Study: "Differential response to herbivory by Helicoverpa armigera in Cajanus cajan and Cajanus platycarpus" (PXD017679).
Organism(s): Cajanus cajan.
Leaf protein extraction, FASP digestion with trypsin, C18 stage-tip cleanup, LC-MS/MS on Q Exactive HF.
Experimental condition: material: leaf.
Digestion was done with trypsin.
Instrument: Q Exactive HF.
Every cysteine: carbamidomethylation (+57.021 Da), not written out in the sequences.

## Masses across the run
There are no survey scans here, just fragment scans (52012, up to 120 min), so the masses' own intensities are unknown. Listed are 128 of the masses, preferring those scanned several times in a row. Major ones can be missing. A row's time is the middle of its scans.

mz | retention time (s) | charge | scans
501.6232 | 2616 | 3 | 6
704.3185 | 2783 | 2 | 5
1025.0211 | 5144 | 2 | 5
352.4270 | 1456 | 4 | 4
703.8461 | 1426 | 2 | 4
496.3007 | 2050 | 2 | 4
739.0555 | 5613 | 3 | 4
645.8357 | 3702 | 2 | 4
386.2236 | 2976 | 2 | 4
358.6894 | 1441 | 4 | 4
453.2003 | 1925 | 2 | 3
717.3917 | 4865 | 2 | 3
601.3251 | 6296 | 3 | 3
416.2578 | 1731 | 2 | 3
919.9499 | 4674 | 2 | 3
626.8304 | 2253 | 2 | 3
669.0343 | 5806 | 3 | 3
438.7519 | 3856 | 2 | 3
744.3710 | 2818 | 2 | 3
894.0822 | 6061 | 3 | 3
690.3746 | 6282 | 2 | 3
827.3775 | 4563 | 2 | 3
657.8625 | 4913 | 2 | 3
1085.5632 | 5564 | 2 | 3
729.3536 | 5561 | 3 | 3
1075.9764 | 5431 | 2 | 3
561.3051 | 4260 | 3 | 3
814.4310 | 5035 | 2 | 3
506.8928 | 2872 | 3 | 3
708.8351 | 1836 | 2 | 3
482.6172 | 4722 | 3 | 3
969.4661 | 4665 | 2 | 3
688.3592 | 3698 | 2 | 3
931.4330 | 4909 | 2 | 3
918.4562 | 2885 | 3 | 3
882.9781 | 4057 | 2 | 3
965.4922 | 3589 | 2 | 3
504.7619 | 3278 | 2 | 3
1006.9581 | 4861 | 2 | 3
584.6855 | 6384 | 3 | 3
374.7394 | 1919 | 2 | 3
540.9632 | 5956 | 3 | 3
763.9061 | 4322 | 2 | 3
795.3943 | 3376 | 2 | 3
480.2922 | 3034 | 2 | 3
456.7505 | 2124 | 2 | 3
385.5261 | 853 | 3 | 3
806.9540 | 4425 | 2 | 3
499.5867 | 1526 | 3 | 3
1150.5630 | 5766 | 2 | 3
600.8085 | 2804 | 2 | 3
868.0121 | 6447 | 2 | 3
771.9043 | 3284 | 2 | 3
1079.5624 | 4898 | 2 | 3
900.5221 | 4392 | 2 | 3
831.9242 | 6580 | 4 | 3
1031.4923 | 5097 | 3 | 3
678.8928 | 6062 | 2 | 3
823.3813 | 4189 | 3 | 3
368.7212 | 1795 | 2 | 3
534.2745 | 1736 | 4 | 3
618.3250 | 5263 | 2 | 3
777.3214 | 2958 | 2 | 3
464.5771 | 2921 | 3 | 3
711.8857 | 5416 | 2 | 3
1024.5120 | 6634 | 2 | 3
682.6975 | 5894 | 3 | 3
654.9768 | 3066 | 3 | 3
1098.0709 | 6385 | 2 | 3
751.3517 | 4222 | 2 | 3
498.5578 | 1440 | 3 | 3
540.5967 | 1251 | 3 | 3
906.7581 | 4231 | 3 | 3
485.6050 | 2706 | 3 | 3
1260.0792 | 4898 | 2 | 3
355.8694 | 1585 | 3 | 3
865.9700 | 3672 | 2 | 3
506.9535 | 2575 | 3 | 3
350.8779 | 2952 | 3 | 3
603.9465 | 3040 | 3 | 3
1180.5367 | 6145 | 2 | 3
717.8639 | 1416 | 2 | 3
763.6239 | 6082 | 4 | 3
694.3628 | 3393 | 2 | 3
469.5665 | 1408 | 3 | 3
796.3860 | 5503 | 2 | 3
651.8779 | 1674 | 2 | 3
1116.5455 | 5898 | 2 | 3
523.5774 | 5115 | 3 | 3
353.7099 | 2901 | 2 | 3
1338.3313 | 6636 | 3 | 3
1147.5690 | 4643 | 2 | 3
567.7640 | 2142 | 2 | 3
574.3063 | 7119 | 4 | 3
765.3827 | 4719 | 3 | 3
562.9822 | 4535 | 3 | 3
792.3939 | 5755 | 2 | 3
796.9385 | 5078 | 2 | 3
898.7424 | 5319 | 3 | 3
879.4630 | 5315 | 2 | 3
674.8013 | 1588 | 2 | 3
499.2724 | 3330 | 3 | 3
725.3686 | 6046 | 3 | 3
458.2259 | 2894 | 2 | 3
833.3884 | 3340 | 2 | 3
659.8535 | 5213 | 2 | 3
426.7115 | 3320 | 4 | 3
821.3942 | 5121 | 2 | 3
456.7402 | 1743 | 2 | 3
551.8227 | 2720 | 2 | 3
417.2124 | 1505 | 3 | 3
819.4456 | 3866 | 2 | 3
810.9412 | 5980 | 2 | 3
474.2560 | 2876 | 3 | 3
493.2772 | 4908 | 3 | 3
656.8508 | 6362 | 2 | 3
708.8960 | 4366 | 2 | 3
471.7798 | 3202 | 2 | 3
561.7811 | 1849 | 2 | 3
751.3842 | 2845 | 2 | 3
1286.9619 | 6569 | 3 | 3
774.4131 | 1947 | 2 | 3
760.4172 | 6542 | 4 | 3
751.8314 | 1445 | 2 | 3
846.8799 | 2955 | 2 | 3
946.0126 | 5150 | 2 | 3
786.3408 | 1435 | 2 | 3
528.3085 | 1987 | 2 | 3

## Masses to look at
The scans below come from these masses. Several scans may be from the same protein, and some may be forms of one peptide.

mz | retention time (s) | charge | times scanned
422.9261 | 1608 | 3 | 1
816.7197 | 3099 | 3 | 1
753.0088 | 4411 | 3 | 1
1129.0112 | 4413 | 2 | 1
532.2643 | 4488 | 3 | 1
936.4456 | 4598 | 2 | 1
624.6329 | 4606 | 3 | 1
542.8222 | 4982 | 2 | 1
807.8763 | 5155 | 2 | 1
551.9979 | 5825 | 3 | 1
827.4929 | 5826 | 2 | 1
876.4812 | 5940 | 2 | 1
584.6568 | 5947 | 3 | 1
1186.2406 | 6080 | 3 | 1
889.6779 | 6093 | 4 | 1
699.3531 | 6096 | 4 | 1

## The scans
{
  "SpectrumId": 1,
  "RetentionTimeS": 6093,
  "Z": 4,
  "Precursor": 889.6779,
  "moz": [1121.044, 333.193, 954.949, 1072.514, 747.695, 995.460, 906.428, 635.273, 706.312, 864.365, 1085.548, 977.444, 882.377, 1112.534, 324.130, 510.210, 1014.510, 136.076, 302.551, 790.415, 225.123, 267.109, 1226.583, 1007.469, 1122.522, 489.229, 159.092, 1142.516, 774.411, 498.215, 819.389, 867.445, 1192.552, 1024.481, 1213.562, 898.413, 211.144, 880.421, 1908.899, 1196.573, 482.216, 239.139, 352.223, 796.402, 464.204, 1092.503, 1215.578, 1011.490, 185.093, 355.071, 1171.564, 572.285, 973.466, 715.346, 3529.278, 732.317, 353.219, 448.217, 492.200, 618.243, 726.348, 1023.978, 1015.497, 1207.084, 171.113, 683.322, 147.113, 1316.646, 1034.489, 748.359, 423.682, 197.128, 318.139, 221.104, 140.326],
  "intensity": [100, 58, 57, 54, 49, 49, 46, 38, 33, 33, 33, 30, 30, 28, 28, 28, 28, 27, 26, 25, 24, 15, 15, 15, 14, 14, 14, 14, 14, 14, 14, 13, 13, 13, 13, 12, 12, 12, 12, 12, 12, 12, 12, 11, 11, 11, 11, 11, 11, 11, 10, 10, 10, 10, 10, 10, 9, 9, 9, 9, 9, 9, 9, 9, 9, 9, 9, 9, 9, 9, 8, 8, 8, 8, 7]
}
Assignment: EHGWPSSTLFATPPTNDEDRANLIDTLQDWK picked at isotope +1 0.99
Source protein: Protein cbbY (KK1_029012, A0A151S3G2)
Ion assignments: y_19^2 at 1121.04 | y_2 at 333.19 | y_18^2 at 1072.51 | y_19^3 at 747.70 | b_9 at 995.46 | b_8-H2O at 864.37 | b_9-H2O at 977.44 | b_8 at 882.38 | y_19-NH3^2 at 1112.53 | b_3 at 324.13 | b_4 at 510.21 | y_6 at 790.42 | b_2 at 267.11 | b_9-H2O^2 at 489.23 | immonium W at 159.09 | b_10 at 1142.52 | y_17^2 13C at 1024.48 | b_11 at 1213.56 | a_4 at 482.22 | int PS at 185.09 | y_20^2 at 1171.56 | y_16^2 at 973.47 | y_18^3 at 715.35 | y_3 at 448.22 | b_4-H2O at 492.20 | y_17^2 at 1023.98 | y_21^2 at 1207.08 | y_1 at 147.11

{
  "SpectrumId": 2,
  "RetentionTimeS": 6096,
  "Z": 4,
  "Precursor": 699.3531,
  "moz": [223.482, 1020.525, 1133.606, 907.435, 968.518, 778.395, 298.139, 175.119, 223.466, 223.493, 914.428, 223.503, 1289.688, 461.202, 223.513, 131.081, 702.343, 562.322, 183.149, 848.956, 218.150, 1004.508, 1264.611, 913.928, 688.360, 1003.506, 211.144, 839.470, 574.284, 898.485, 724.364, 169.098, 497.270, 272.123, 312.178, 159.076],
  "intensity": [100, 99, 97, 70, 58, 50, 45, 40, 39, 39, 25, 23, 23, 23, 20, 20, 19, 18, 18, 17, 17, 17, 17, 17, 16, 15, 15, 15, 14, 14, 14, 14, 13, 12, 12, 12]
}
Assignment: SASPSLQALIFDCDGVILESEHLHR 0.90
Source protein: Protein cbbY (KK1_029012, A0A151S3G2)
Ion assignments: y_8 at 1020.53 | y_9 at 1133.61 | y_7 at 907.44 | y_6 at 778.40 | y_1 at 175.12 | y_15^2 13C at 914.43 | y_11 at 1289.69 | a_2 at 131.08 | y_4 at 562.32 | y_8-NH3 13C at 1004.51 | y_15^2 at 913.93 | y_8-NH3 at 1003.51 | b_8-H2O at 724.36 | int PSLQA at 497.27 | int SPS at 272.12 | y_2 at 312.18 | b_2 at 159.08

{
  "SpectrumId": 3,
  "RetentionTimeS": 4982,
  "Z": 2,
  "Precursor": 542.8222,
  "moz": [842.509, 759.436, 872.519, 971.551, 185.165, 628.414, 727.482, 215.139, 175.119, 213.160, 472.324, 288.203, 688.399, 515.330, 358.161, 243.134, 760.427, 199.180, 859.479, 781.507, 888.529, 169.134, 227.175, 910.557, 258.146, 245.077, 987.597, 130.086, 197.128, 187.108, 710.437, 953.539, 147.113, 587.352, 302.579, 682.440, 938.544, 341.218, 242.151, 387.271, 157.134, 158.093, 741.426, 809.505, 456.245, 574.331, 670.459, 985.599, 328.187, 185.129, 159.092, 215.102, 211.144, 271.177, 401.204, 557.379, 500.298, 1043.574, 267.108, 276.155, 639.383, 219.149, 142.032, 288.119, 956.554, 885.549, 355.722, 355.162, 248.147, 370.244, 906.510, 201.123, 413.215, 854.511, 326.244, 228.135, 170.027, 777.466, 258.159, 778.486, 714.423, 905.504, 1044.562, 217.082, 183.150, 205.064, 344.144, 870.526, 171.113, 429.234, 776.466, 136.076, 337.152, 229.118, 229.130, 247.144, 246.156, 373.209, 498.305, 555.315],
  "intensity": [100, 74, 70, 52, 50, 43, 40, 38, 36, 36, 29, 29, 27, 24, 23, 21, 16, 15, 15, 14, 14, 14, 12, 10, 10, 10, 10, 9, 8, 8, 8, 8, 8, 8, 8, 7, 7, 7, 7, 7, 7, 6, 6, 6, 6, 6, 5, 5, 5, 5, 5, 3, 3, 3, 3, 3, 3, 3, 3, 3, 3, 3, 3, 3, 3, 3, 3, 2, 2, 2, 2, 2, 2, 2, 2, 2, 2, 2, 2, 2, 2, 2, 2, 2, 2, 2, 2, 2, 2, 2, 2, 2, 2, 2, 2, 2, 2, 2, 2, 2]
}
Assignment: IEDVLQVLR 0.99
Source protein: Phosphoribosyl-AMP cyclohydrolase domain-containing protein (KK1_040643, A0A151R6X8)
Ion assignments: y_7 at 842.51 | y_8 at 971.55 | y_5 at 628.41 | y_6 at 727.48 | a_2 at 215.14 | y_1 at 175.12 | y_2 at 288.20 | y_4 at 515.33 | b_3 at 358.16 | b_2 at 243.13 | y_8-H2O at 953.54 | int VLQ at 341.22 | y_3 at 387.27 | y_1-NH3 at 158.09 | int DVLQ at 456.25 | int DVL at 328.19 | y_2-NH3 at 271.18 | y_3-NH3 at 370.24 | int EDV at 344.14 | y_4-NH3 at 498.31

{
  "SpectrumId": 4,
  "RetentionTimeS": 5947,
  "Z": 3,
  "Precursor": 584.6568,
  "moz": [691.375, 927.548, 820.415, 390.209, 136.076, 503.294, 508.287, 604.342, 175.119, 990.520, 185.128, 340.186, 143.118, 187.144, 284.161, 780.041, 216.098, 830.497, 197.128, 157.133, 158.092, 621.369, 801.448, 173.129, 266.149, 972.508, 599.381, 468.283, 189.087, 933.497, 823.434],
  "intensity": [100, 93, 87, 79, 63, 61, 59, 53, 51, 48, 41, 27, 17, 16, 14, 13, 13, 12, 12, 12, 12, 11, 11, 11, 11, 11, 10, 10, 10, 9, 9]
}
Assignment: LALTSLYGLESTISQR 0.99
Source protein: Phosphoribosyl-AMP cyclohydrolase domain-containing protein (KK1_040643, A0A151R6X8)
Ion assignments: y_6 at 691.38 | y_7 at 820.42 | y_3 at 390.21 | immonium Y at 136.08 | y_4 at 503.29 | y_5 at 604.34 | y_1 at 175.12 | y_9 at 990.52 | b_2 at 185.13 | int SQ at 216.10 | a_2 at 157.13 | y_1-NH3 at 158.09 | b_8-H2O at 801.45 | y_9-H2O at 972.51 | b_6 at 599.38 | b_5-H2O at 468.28 | int TS at 189.09 | y_8 at 933.50

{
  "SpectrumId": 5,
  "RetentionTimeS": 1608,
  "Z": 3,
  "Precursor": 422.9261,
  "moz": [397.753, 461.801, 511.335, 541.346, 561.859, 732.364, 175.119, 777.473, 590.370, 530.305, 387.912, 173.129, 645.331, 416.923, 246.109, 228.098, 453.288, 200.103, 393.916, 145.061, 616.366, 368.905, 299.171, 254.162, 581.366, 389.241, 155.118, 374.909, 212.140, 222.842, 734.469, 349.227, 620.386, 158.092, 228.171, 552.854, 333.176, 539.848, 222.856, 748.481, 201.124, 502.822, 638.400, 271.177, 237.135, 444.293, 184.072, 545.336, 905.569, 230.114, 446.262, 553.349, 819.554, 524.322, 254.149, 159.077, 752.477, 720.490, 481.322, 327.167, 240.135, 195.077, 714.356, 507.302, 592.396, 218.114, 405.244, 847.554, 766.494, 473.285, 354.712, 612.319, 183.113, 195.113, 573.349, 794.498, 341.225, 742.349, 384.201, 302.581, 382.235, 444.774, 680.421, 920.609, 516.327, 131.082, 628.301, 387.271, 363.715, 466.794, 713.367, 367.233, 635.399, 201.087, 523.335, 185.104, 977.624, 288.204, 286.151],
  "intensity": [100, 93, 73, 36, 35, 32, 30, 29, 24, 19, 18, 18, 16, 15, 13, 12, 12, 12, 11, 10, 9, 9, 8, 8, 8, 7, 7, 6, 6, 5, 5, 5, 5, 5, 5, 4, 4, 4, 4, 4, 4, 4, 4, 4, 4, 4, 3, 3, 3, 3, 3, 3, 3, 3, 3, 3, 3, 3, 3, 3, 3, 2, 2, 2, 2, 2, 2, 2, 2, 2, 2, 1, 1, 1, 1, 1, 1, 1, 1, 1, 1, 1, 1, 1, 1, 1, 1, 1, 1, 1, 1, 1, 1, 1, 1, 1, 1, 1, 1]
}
Assignment: SGTVKPRPGVLR 0.99
Source protein: Protein cbbY (KK1_029012, A0A151S3G2)
Ion assignments: y_7^2 at 397.75 | y_8^2 at 461.80 | y_9^2 at 511.34 | y_5 at 541.35 | y_10^2 at 561.86 | y_1 at 175.12 | y_7-NH3 at 777.47 | y_11^2 at 590.37 | prec-H2O^3 at 416.92 | b_3 at 246.11 | b_3-H2O at 228.10 | y_8-NH3^2 at 453.29 | y_11^3 at 393.92 | b_2 at 145.06 | int PR at 254.16 | y_11-H2O^2 at 581.37 | y_7-NH3^2 at 389.24 | y_10^3 at 374.91 | y_6^2 at 349.23 | int PRPGVL at 620.39 | y_1-NH3 at 158.09 | int VK at 228.17 | y_10-H2O^2 at 552.85 | y_9-NH3^2 at 502.82 | y_5^2 at 271.18 | y_4 at 444.29 | y_8-NH3 at 905.57 | y_10-NH3^2 at 553.35 | y_5-NH3 at 524.32 | int PGV at 254.15 | int GT at 159.08 | int VKPR at 481.32 | b_4-H2O at 327.17 | int PRPGV at 507.30 | a_3 at 218.11 | b_7-H2O^2 at 354.71 | y_7 at 794.50 | y_9^3 at 341.23 | y_6-NH3 at 680.42 | int GT-CO at 131.08 | y_3 at 387.27 | b_7^2 at 363.72 | int PGVL at 367.23 | y_2 at 288.20
Probable second peptide in the scan: ISDGGLQR (2+), giving b_2 at 201.12 | y_4 at 473.29 | y_5 at 530.31 | y_6 at 645.33 | y_7 at 732.36

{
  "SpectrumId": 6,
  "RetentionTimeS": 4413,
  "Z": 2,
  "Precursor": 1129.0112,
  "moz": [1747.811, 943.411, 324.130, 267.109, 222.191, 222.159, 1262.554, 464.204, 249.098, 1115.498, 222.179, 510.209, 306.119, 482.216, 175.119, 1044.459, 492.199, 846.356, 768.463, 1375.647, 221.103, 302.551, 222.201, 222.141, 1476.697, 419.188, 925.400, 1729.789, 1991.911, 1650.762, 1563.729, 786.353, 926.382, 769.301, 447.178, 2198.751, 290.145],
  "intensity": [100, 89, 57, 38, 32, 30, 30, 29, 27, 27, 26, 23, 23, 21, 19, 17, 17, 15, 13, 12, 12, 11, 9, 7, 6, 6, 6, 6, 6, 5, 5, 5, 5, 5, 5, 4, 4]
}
Assignment: EHGWPSSTLFATPPTNDEDR 0.99
Source protein: Protein cbbY (KK1_029012, A0A151S3G2)
Ion assignments: y_16 at 1747.81 | y_8 at 943.41 | b_3 at 324.13 | b_2 at 267.11 | y_11 at 1262.55 | b_2-H2O at 249.10 | y_10 at 1115.50 | b_4 at 510.21 | b_3-H2O at 306.12 | a_4 at 482.22 | y_1 at 175.12 | y_9 at 1044.46 | b_4-H2O at 492.20 | y_7 at 846.36 | y_12 at 1375.65 | y_13 at 1476.70 | y_3 at 419.19 | y_8-H2O at 925.40 | y_16-H2O at 1729.79 | y_15 at 1650.76 | y_14 at 1563.73 | y_8-NH3 at 926.38 | y_2 at 290.15

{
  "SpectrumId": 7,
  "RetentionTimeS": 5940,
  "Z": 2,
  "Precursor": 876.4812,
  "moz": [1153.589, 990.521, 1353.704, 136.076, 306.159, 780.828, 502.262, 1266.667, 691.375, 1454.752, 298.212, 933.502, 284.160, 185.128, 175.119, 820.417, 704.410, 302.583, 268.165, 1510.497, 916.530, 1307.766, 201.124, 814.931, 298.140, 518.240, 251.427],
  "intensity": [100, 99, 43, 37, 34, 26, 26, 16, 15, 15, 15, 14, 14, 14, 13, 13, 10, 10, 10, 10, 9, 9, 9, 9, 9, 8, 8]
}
The same neutral mass as scan 4, in a different charge state and at about the same time. Shared peaks include that scan's b_2, y_1, y_6, y_7, y_8 and y_9.
Assignment: LALTSLYGLESTISQR 0.99
Source protein: Phosphoribosyl-AMP cyclohydrolase domain-containing protein (KK1_040643, A0A151R6X8)
Ion assignments: y_10 at 1153.59 | y_9 at 990.52 | y_12 at 1353.70 | immonium Y at 136.08 | y_11 at 1266.67 | y_6 at 691.38 | y_13 at 1454.75 | b_3 at 298.21 | y_8 at 933.50 | b_2 at 185.13 | y_1 at 175.12 | y_7 at 820.42 | int SL at 201.12

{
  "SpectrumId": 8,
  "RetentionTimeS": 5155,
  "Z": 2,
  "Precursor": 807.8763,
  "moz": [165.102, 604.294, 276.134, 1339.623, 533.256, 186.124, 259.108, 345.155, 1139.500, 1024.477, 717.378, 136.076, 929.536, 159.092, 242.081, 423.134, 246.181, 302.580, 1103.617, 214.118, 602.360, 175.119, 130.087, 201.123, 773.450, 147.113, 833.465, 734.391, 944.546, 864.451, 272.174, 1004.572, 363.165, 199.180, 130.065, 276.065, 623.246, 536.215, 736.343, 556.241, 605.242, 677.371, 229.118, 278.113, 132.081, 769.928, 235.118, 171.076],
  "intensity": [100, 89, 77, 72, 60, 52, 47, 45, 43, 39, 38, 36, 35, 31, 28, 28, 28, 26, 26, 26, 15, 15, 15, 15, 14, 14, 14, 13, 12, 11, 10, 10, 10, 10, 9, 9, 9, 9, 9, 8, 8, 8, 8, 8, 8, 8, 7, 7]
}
Assignment: FQSLDCFLAGDDVK 0.99
Source protein: Protein cbbY (KK1_029012, A0A151S3G2)
Ion assignments: y_6 at 604.29 | b_2 at 276.13 | y_12 at 1339.62 | y_5 at 533.26 | b_2-NH3 at 259.11 | b_3-H2O at 345.16 | y_9 at 1024.48 | y_7 at 717.38 | int DCF at 423.13 | y_2 at 246.18 | y_1-NH3 at 130.09 | int SL at 201.12 | y_1 at 147.11 | y_8 at 864.45 | b_3 at 363.17 | int DC at 276.07 | int LDCF at 536.22 | int LD at 229.12

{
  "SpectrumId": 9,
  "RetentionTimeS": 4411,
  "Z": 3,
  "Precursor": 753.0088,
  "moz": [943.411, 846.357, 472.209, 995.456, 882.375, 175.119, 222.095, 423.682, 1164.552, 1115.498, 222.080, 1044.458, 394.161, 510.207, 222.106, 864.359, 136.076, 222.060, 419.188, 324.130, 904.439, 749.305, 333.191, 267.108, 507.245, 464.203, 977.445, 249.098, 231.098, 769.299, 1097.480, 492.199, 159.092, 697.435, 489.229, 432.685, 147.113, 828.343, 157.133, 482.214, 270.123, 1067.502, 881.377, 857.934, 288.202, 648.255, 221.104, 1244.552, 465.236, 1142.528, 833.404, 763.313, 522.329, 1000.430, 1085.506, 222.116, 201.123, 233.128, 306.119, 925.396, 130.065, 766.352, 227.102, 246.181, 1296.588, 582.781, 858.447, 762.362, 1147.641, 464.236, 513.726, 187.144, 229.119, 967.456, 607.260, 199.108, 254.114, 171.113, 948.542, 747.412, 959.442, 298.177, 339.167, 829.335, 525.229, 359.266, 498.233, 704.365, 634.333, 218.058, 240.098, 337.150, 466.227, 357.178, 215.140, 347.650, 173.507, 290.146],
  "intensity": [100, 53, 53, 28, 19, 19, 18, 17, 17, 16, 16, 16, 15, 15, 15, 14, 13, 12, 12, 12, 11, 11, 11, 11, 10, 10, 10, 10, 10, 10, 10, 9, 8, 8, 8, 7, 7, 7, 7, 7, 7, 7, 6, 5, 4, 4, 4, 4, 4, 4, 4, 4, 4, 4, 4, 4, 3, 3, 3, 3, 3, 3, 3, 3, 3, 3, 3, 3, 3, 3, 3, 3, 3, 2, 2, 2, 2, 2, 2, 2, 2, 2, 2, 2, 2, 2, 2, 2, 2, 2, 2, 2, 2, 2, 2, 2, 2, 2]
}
The same neutral mass as scan 6, in a different charge state and at about the same time. Shared peaks include scan 6's b_4, y_1, y_2, y_3, y_7, y_8, y_9 and y_10.
Assignment: EHGWPSSTLFATPPTNDEDR 0.99
Source protein: Protein cbbY (KK1_029012, A0A151S3G2)
Ion assignments: y_8 at 943.41 | y_7 at 846.36 | y_8^2 at 472.21 | b_9 at 995.46 | b_8 at 882.38 | y_1 at 175.12 | y_7^2 at 423.68 | y_10 at 1115.50 | y_9 at 1044.46 | b_4 at 510.21 | b_8-H2O at 864.36 | y_3 at 419.19 | b_3 at 324.13 | y_6 at 749.31 | b_2 at 267.11 | b_9-H2O at 977.45 | b_2-H2O at 249.10 | y_10-H2O at 1097.48 | b_4-H2O at 492.20 | immonium W at 159.09 | b_9-H2O^2 at 489.23 | b_8-H2O^2 at 432.69 | y_7-H2O at 828.34 | a_4 at 482.21 | y_5 at 648.26 | y_11-H2O at 1244.55 | b_10 at 1142.53 | b_7-H2O at 763.31 | b_3-H2O at 306.12 | y_8-H2O at 925.40 | b_12-H2O at 1296.59 | y_9-H2O^2 at 513.73 | int TL-CO at 187.14 | y_17^2 at 967.46 | b_5 at 607.26 | int TP at 199.11 | int TP-CO at 171.11 | y_7-NH3 at 829.34 | int PPTND at 525.23 | b_9^2 at 498.23 | int TL at 215.14 | b_6^2 at 347.65 | y_2 at 290.15
Probable second peptide in the scan: IDIPYAASEEELR (2+), giving b_2 at 229.12 | y_2 at 288.20 | y_6 at 762.36 | y_7 at 833.40 | y_8 at 904.44 | y_9 at 1067.50 | y_10 at 1164.55

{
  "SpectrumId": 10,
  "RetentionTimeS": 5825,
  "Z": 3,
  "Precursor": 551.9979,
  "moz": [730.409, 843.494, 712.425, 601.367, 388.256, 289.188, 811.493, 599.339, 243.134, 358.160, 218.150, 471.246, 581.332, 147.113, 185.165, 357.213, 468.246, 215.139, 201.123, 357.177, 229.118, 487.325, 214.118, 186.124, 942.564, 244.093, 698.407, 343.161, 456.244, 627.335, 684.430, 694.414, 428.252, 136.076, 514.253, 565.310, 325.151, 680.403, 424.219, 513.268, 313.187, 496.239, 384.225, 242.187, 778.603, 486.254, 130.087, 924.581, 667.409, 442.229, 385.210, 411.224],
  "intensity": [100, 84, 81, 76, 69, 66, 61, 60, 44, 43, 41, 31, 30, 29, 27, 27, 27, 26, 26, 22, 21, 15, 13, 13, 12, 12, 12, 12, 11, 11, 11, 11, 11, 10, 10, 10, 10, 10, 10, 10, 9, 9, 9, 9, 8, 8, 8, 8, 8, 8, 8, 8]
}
Assignment: LKDLELVLENVVAAK 0.99
Source protein: Protein cbbY (KK1_029012, A0A151S3G2)
Ion assignments: y_7 at 730.41 | y_8 at 843.49 | b_6 at 712.43 | y_6 at 601.37 | y_4 at 388.26 | y_3 at 289.19 | b_7 at 811.49 | b_5 at 599.34 | int LE at 243.13 | int DLE at 358.16 | y_2 at 218.15 | int DLEL at 471.25 | b_5-H2O at 581.33 | y_1 at 147.11 | b_3 at 357.21 | int LE-CO at 215.14 | y_2-NH3 at 201.12 | int LEN at 357.18 | int DL at 229.12 | y_5 at 487.33 | int NV at 214.12 | int NV-CO at 186.12 | y_9 at 942.56 | int EN at 244.09 | int ENV at 343.16 | int VLEN at 456.24 | a_6 at 684.43 | b_6-H2O at 694.41 | int ENV-H2O at 325.15 | int NVV at 313.19 | int NVVA at 384.23 | b_2 at 242.19 | int KDLE at 486.25 | y_1-NH3 at 130.09 | b_8 at 924.58 | int ENVV at 442.23

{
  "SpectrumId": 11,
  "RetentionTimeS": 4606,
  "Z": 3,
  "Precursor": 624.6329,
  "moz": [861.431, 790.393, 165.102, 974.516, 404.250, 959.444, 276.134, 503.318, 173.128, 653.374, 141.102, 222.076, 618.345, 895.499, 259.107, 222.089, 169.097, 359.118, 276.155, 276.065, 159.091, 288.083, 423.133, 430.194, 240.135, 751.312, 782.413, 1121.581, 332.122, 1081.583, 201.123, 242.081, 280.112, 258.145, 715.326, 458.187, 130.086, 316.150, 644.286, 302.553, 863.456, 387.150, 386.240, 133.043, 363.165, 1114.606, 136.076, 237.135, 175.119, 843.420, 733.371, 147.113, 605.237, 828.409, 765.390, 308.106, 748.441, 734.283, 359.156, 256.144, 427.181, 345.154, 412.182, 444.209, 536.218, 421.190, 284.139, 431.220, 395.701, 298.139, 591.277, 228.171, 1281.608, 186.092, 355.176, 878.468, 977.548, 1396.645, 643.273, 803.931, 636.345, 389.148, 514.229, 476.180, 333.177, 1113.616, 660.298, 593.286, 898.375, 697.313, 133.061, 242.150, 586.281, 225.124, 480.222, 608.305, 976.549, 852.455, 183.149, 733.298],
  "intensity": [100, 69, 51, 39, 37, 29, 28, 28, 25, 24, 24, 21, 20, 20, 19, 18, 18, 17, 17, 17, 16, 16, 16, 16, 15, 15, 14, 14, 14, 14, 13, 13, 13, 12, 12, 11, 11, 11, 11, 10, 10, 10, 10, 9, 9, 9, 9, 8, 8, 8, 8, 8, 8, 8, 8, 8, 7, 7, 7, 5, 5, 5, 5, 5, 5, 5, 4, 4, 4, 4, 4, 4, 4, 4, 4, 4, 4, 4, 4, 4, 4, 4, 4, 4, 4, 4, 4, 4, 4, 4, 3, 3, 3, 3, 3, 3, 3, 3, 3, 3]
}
Compared with scan 8, the neutral mass is about 257.14 Da heavier. Recurring here: that scan's b_2, b_3 and y_1. Shifted by that mass: scan 8's y_2 to 503.32 (y_4 here), y_5 to 790.39 (y_7 here), y_6 to 861.43 (y_8 here), y_7 to 974.52 (y_9 here), y_8 to 1121.58 (y_10 here).
Assignment: FQSLDCFLAGDDVKEK 0.99
Source protein: Protein cbbY (KK1_029012, A0A151S3G2)
Ion assignments: y_8 at 861.43 | y_7 at 790.39 | y_9 at 974.52 | y_3 at 404.25 | b_2 at 276.13 | y_4 at 503.32 | int SL-CO at 173.13 | y_5 at 618.35 | b_2-NH3 at 259.11 | int AGDD at 359.12 | y_2 at 276.16 | int DC at 276.07 | int GDD at 288.08 | int DCF at 423.13 | b_6 at 751.31 | y_10 at 1121.58 | int SL at 201.12 | int CF-CO at 280.11 | y_2-H2O at 258.15 | y_1-NH3 at 130.09 | int SLD at 316.15 | int GDDV at 387.15 | y_3-H2O at 386.24 | immonium C(cam) at 133.04 | b_3 at 363.17 | y_8-H2O at 843.42 | y_6 at 733.37 | y_1 at 147.11 | int CF at 308.11 | b_6-NH3 at 734.28 | b_3-H2O at 345.15 | int QSLD at 444.21 | int LDCF at 536.22 | int CFL at 421.19 | y_8^2 at 431.22 | y_7^2 at 395.70 | int SLD-H2O at 298.14 | b_5 at 591.28 | int VK at 228.17 | y_11 at 1281.61 | y_12 at 1396.65 | int LDC at 389.15 | int SLDC at 476.18 | b_7 at 898.38 | int LAG at 242.15 | b_6-H2O at 733.30

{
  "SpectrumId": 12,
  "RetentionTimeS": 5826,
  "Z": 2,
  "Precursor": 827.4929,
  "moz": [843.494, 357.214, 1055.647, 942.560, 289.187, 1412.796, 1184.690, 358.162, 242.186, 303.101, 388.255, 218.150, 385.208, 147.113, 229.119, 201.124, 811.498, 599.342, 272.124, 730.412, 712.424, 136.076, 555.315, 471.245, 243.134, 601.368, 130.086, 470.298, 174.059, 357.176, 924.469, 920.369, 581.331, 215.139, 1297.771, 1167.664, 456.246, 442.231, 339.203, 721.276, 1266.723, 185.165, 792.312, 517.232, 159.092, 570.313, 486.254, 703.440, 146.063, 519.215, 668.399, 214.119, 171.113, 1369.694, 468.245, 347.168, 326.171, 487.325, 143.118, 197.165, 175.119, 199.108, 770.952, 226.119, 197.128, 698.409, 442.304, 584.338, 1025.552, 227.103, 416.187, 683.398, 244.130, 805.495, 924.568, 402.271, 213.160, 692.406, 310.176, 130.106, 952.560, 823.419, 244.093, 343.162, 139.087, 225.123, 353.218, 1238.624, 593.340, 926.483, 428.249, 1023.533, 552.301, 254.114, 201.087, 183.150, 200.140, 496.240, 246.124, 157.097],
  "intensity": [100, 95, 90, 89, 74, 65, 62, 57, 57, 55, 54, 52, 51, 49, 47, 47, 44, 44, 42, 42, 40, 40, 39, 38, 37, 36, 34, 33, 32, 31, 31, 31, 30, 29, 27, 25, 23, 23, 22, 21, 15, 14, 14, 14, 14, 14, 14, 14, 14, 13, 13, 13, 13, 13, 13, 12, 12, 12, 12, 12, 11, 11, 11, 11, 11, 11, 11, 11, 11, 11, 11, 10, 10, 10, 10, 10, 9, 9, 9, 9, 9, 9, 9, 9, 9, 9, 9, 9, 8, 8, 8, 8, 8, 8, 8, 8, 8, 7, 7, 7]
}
The same neutral mass as scan 10, in a different charge state and at about the same time. Recurring here: that scan's y_2, y_3, y_4, y_5, y_6, y_7, y_8 and y_9.
Assignment: LKDLELVLENVVAAK 0.99
Source protein: Protein cbbY (KK1_029012, A0A151S3G2)
Ion assignments: y_8 at 843.49 | b_3 at 357.21 | y_10 at 1055.65 | y_9 at 942.56 | y_3 at 289.19 | y_13 at 1412.80 | y_11 at 1184.69 | int DLE at 358.16 | b_2 at 242.19 | y_4 at 388.26 | y_2 at 218.15 | y_1 at 147.11 | y_2-NH3 at 201.12 | b_7 at 811.50 | b_5 at 599.34 | y_7 at 730.41 | b_6 at 712.42 | int DLEL at 471.25 | int LE at 243.13 | y_6 at 601.37 | y_1-NH3 at 130.09 | b_4 at 470.30 | int LEN at 357.18 | b_5-H2O at 581.33 | int LE-CO at 215.14 | y_12 at 1297.77 | b_10 at 1167.66 | int VLEN at 456.25 | b_3-H2O at 339.20 | b_11 at 1266.72 | int LV-CO at 185.17 | int KDLE at 486.25 | int NV at 214.12 | int VA at 171.11 | y_5 at 487.33 | int VA-CO at 143.12 | y_14^2 at 770.95 | a_4 at 442.30 | b_10^2 at 584.34 | b_12^2 at 683.40 | int KD at 244.13 | int LV at 213.16 | int EN at 244.09 | int ENV at 343.16 | int LE-H2O at 225.12 | y_2-H2O at 200.14
Probable second peptide in the scan: DLVNILYAENGPDFGAASDGDGDR (3+), giving y_1 at 175.12 | b_2 at 229.12 | y_3 at 347.17 | b_4 at 442.23 | y_5 at 519.22 | b_5 at 555.32 | b_6 at 668.40 | y_7 at 721.28 | y_8 at 792.31 | y_10 at 920.37

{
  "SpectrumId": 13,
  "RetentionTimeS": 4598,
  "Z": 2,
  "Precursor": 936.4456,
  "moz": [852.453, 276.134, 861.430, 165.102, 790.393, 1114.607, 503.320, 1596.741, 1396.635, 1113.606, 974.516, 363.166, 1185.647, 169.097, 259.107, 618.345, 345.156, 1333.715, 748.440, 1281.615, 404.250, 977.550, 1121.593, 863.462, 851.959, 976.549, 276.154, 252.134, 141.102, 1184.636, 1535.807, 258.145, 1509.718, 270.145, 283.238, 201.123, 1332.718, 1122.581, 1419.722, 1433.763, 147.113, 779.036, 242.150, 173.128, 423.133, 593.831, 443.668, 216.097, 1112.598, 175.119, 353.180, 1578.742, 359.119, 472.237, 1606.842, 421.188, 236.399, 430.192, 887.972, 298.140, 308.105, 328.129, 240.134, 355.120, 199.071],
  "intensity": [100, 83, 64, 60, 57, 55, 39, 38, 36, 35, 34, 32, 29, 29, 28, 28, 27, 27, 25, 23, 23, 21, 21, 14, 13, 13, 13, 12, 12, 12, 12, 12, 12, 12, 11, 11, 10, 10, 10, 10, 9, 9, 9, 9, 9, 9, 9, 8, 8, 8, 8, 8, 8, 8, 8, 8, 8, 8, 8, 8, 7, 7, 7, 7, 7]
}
Same neutral mass as scan 11, in a different charge state and at about the same time. Recurring here: scan 11's y_4, y_5, y_7, y_8, y_9, y_10, y_11 and y_12.
Assignment: FQSLDCFLAGDDVKEK 0.99
Source protein: Protein cbbY (KK1_029012, A0A151S3G2)
Ion assignments: b_2 at 276.13 | y_8 at 861.43 | y_7 at 790.39 | y_4 at 503.32 | b_14 at 1596.74 | y_12 at 1396.64 | y_9 at 974.52 | b_3 at 363.17 | b_2-NH3 at 259.11 | y_5 at 618.35 | b_3-H2O at 345.16 | y_11 at 1281.62 | y_3 at 404.25 | y_10 at 1121.59 | y_2 at 276.15 | y_2-H2O at 258.15 | y_13 at 1509.72 | int SL at 201.12 | y_1 at 147.11 | int LAG at 242.15 | int SL-CO at 173.13 | int DCF at 423.13 | int QS at 216.10 | int AGDD at 359.12 | int DVKE at 472.24 | int CFL at 421.19 | int CF at 308.11

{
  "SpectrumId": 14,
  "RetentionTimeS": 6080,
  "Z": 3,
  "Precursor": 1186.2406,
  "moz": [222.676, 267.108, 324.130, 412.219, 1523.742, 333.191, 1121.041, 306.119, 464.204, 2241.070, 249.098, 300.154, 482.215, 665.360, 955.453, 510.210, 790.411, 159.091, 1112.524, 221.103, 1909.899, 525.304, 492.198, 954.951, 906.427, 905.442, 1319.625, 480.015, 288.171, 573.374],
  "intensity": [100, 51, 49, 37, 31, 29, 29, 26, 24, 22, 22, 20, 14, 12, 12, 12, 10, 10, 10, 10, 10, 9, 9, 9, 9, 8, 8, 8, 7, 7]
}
Assignment: EHGWPSSTLFATPPTNDEDRANLIDTLQDWK picked at isotope +2 0.60; alternatively another sequence or form 0.40
Source protein: Protein cbbY (KK1_029012, A0A151S3G2), if the peptide is right
Ion assignments: b_2 at 267.11 | b_3 at 324.13 | y_2 at 333.19 | y_19^2 at 1121.04 | b_3-H2O at 306.12 | y_19 at 2241.07 | b_2-H2O at 249.10 | a_4 at 482.22 | b_4 at 510.21 | y_6 at 790.41 | immonium W at 159.09 | y_19-NH3^2 at 1112.52 | b_4-H2O at 492.20 | y_7 at 905.44

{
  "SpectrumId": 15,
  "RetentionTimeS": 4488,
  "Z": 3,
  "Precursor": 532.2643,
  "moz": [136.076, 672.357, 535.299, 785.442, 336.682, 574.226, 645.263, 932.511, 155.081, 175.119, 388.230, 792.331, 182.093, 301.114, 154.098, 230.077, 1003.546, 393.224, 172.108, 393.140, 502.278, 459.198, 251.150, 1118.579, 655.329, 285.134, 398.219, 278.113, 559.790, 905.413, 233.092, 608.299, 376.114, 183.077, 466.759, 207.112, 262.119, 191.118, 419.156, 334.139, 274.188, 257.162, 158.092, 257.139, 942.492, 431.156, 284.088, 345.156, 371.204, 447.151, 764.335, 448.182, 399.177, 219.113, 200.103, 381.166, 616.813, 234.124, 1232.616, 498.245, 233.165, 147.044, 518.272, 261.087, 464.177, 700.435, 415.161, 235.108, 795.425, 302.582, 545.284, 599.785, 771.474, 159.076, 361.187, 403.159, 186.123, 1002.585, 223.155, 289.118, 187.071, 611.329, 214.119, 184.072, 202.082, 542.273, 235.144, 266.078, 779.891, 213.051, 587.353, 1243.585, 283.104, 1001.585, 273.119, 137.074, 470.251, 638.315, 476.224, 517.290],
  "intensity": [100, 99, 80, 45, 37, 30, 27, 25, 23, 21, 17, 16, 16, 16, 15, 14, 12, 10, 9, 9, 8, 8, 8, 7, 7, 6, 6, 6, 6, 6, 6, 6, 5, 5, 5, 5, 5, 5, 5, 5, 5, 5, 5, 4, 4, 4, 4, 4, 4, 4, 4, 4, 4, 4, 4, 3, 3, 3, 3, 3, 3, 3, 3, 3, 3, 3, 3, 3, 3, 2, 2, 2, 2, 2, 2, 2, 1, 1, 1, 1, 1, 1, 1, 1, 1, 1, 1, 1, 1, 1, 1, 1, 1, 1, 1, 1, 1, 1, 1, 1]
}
Assignment: QAYNDAFLHFNVR 0.99
Source protein: Protein cbbY (KK1_029012, A0A151S3G2)
Ion assignments: immonium Y at 136.08 | y_5 at 672.36 | y_4 at 535.30 | y_6 at 785.44 | y_5^2 at 336.68 | b_5-H2O at 574.23 | b_6-H2O at 645.26 | y_7 at 932.51 | y_1 at 175.12 | y_3 at 388.23 | b_7-H2O at 792.33 | b_2-H2O at 182.09 | int NDA at 301.11 | int ND at 230.08 | y_8 at 1003.55 | y_6^2 at 393.22 | a_2 at 172.11 | int YND at 393.14 | y_8^2 at 502.28 | b_4-H2O at 459.20 | int LH at 251.15 | y_9 at 1118.58 | y_5-NH3 at 655.33 | int HF at 285.13 | int FLH at 398.22 | int YN at 278.11 | y_9^2 at 559.79 | b_8-H2O at 905.41 | y_10-NH3^2 at 608.30 | b_2-NH3 at 183.08 | y_7^2 at 466.76 | int AY-CO at 207.11 | int FN at 262.12 | int AF-CO at 191.12 | int DAF at 334.14 | y_2 at 274.19 | y_2-NH3 at 257.16 | y_1-NH3 at 158.09 | int HF-CO at 257.14 | b_3-H2O at 345.16 | y_3-NH3 at 371.20 | int NDAF at 448.18 | int HFN at 399.18 | int AF at 219.11 | b_2 at 200.10 | y_10^2 at 616.81 | int FN-CO at 234.12 | y_10 at 1232.62 | int HFNV at 498.25 | y_4-NH3 at 518.27 | int AYND at 464.18 | int AY at 235.11 | int FLHF at 545.28 | int DA-CO at 159.08 | int FNV at 361.19 | int NV-CO at 186.12 | int LH-CO at 223.16 | int DA at 187.07 | int NV at 214.12 | int ND-CO at 202.08 | y_4-H2O at 517.29

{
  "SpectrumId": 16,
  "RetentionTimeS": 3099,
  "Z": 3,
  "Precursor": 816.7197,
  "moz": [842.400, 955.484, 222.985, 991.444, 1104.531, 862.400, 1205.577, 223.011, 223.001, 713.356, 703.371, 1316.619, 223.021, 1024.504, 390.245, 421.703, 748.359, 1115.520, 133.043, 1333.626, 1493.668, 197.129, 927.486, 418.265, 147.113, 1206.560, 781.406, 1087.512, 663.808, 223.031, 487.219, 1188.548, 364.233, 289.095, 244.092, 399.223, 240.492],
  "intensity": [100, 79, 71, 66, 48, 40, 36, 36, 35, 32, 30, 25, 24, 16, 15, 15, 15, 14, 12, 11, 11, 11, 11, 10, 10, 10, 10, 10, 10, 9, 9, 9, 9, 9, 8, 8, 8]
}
Assignment: IREEANELCQTLENNEDKSR 0.99
Source protein: Phosphoribosyl-AMP cyclohydrolase domain-containing protein (KK1_040643, A0A151R6X8)
Ion assignments: b_7 at 842.40 | b_8 at 955.48 | y_8 at 991.44 | y_9 at 1104.53 | y_7 at 862.40 | y_10 at 1205.58 | b_6 at 713.36 | y_11-NH3 at 1316.62 | y_3 at 390.25 | b_7^2 at 421.70 | y_6 at 748.36 | b_9 at 1115.52 | immonium C(cam) at 133.04 | y_11 at 1333.63 | y_12 at 1493.67 | a_8 at 927.49 | y_9-NH3 at 1087.51 | b_11-H2O^2 at 663.81 | y_8-H2O^2 at 487.22 | y_10-NH3 at 1188.55 | int CQ at 289.10 | int NE at 244.09

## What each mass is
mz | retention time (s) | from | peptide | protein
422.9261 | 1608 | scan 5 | SGTVKPRPGVLR | Protein cbbY (A0A151S3G2)
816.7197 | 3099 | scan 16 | IREEANELCQTLENNEDKSR | Phosphoribosyl-AMP cyclohydrolase domain-containing protein (A0A151R6X8)
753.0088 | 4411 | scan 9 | EHGWPSSTLFATPPTNDEDR | Protein cbbY (A0A151S3G2)
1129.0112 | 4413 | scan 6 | EHGWPSSTLFATPPTNDEDR | Protein cbbY (A0A151S3G2)
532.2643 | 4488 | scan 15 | QAYNDAFLHFNVR | Protein cbbY (A0A151S3G2)
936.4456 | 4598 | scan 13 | FQSLDCFLAGDDVKEK | Protein cbbY (A0A151S3G2)
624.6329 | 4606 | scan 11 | FQSLDCFLAGDDVKEK | Protein cbbY (A0A151S3G2)
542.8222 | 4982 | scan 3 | IEDVLQVLR | Phosphoribosyl-AMP cyclohydrolase domain-containing protein (A0A151R6X8)
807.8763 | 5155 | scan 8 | FQSLDCFLAGDDVK | Protein cbbY (A0A151S3G2)
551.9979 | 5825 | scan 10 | LKDLELVLENVVAAK | Protein cbbY (A0A151S3G2)
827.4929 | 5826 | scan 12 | LKDLELVLENVVAAK | Protein cbbY (A0A151S3G2)
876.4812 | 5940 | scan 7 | LALTSLYGLESTISQR | Phosphoribosyl-AMP cyclohydrolase domain-containing protein (A0A151R6X8)
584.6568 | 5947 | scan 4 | LALTSLYGLESTISQR | Phosphoribosyl-AMP cyclohydrolase domain-containing protein (A0A151R6X8)
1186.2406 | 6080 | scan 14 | EHGWPSSTLFATPPTNDEDRANLIDTLQDWK picked at isotope +2 (uncertain) | Protein cbbY (A0A151S3G2), if the peptide is right
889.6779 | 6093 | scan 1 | EHGWPSSTLFATPPTNDEDRANLIDTLQDWK picked at isotope +1 | Protein cbbY (A0A151S3G2)
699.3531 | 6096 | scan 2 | SASPSLQALIFDCDGVILESEHLHR | Protein cbbY (A0A151S3G2)

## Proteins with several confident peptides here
- Scans 1, 2, 5, 6, 8, 9, 10, 11, 12, 13 and 15: 8 peptides of Protein cbbY (KK1_029012, A0A151S3G2). These scans cover residues 18-55, 92-122, 132-143, 179-194 and 256-270 of its 270 residues. Scan 14 may belong here too.
- Scans 3, 4, 7 and 16: 3 peptides of Phosphoribosyl-AMP cyclohydrolase domain-containing protein (KK1_040643, A0A151R6X8). These scans cover residues 166-181, 210-229 and 252-260 of its 282 residues.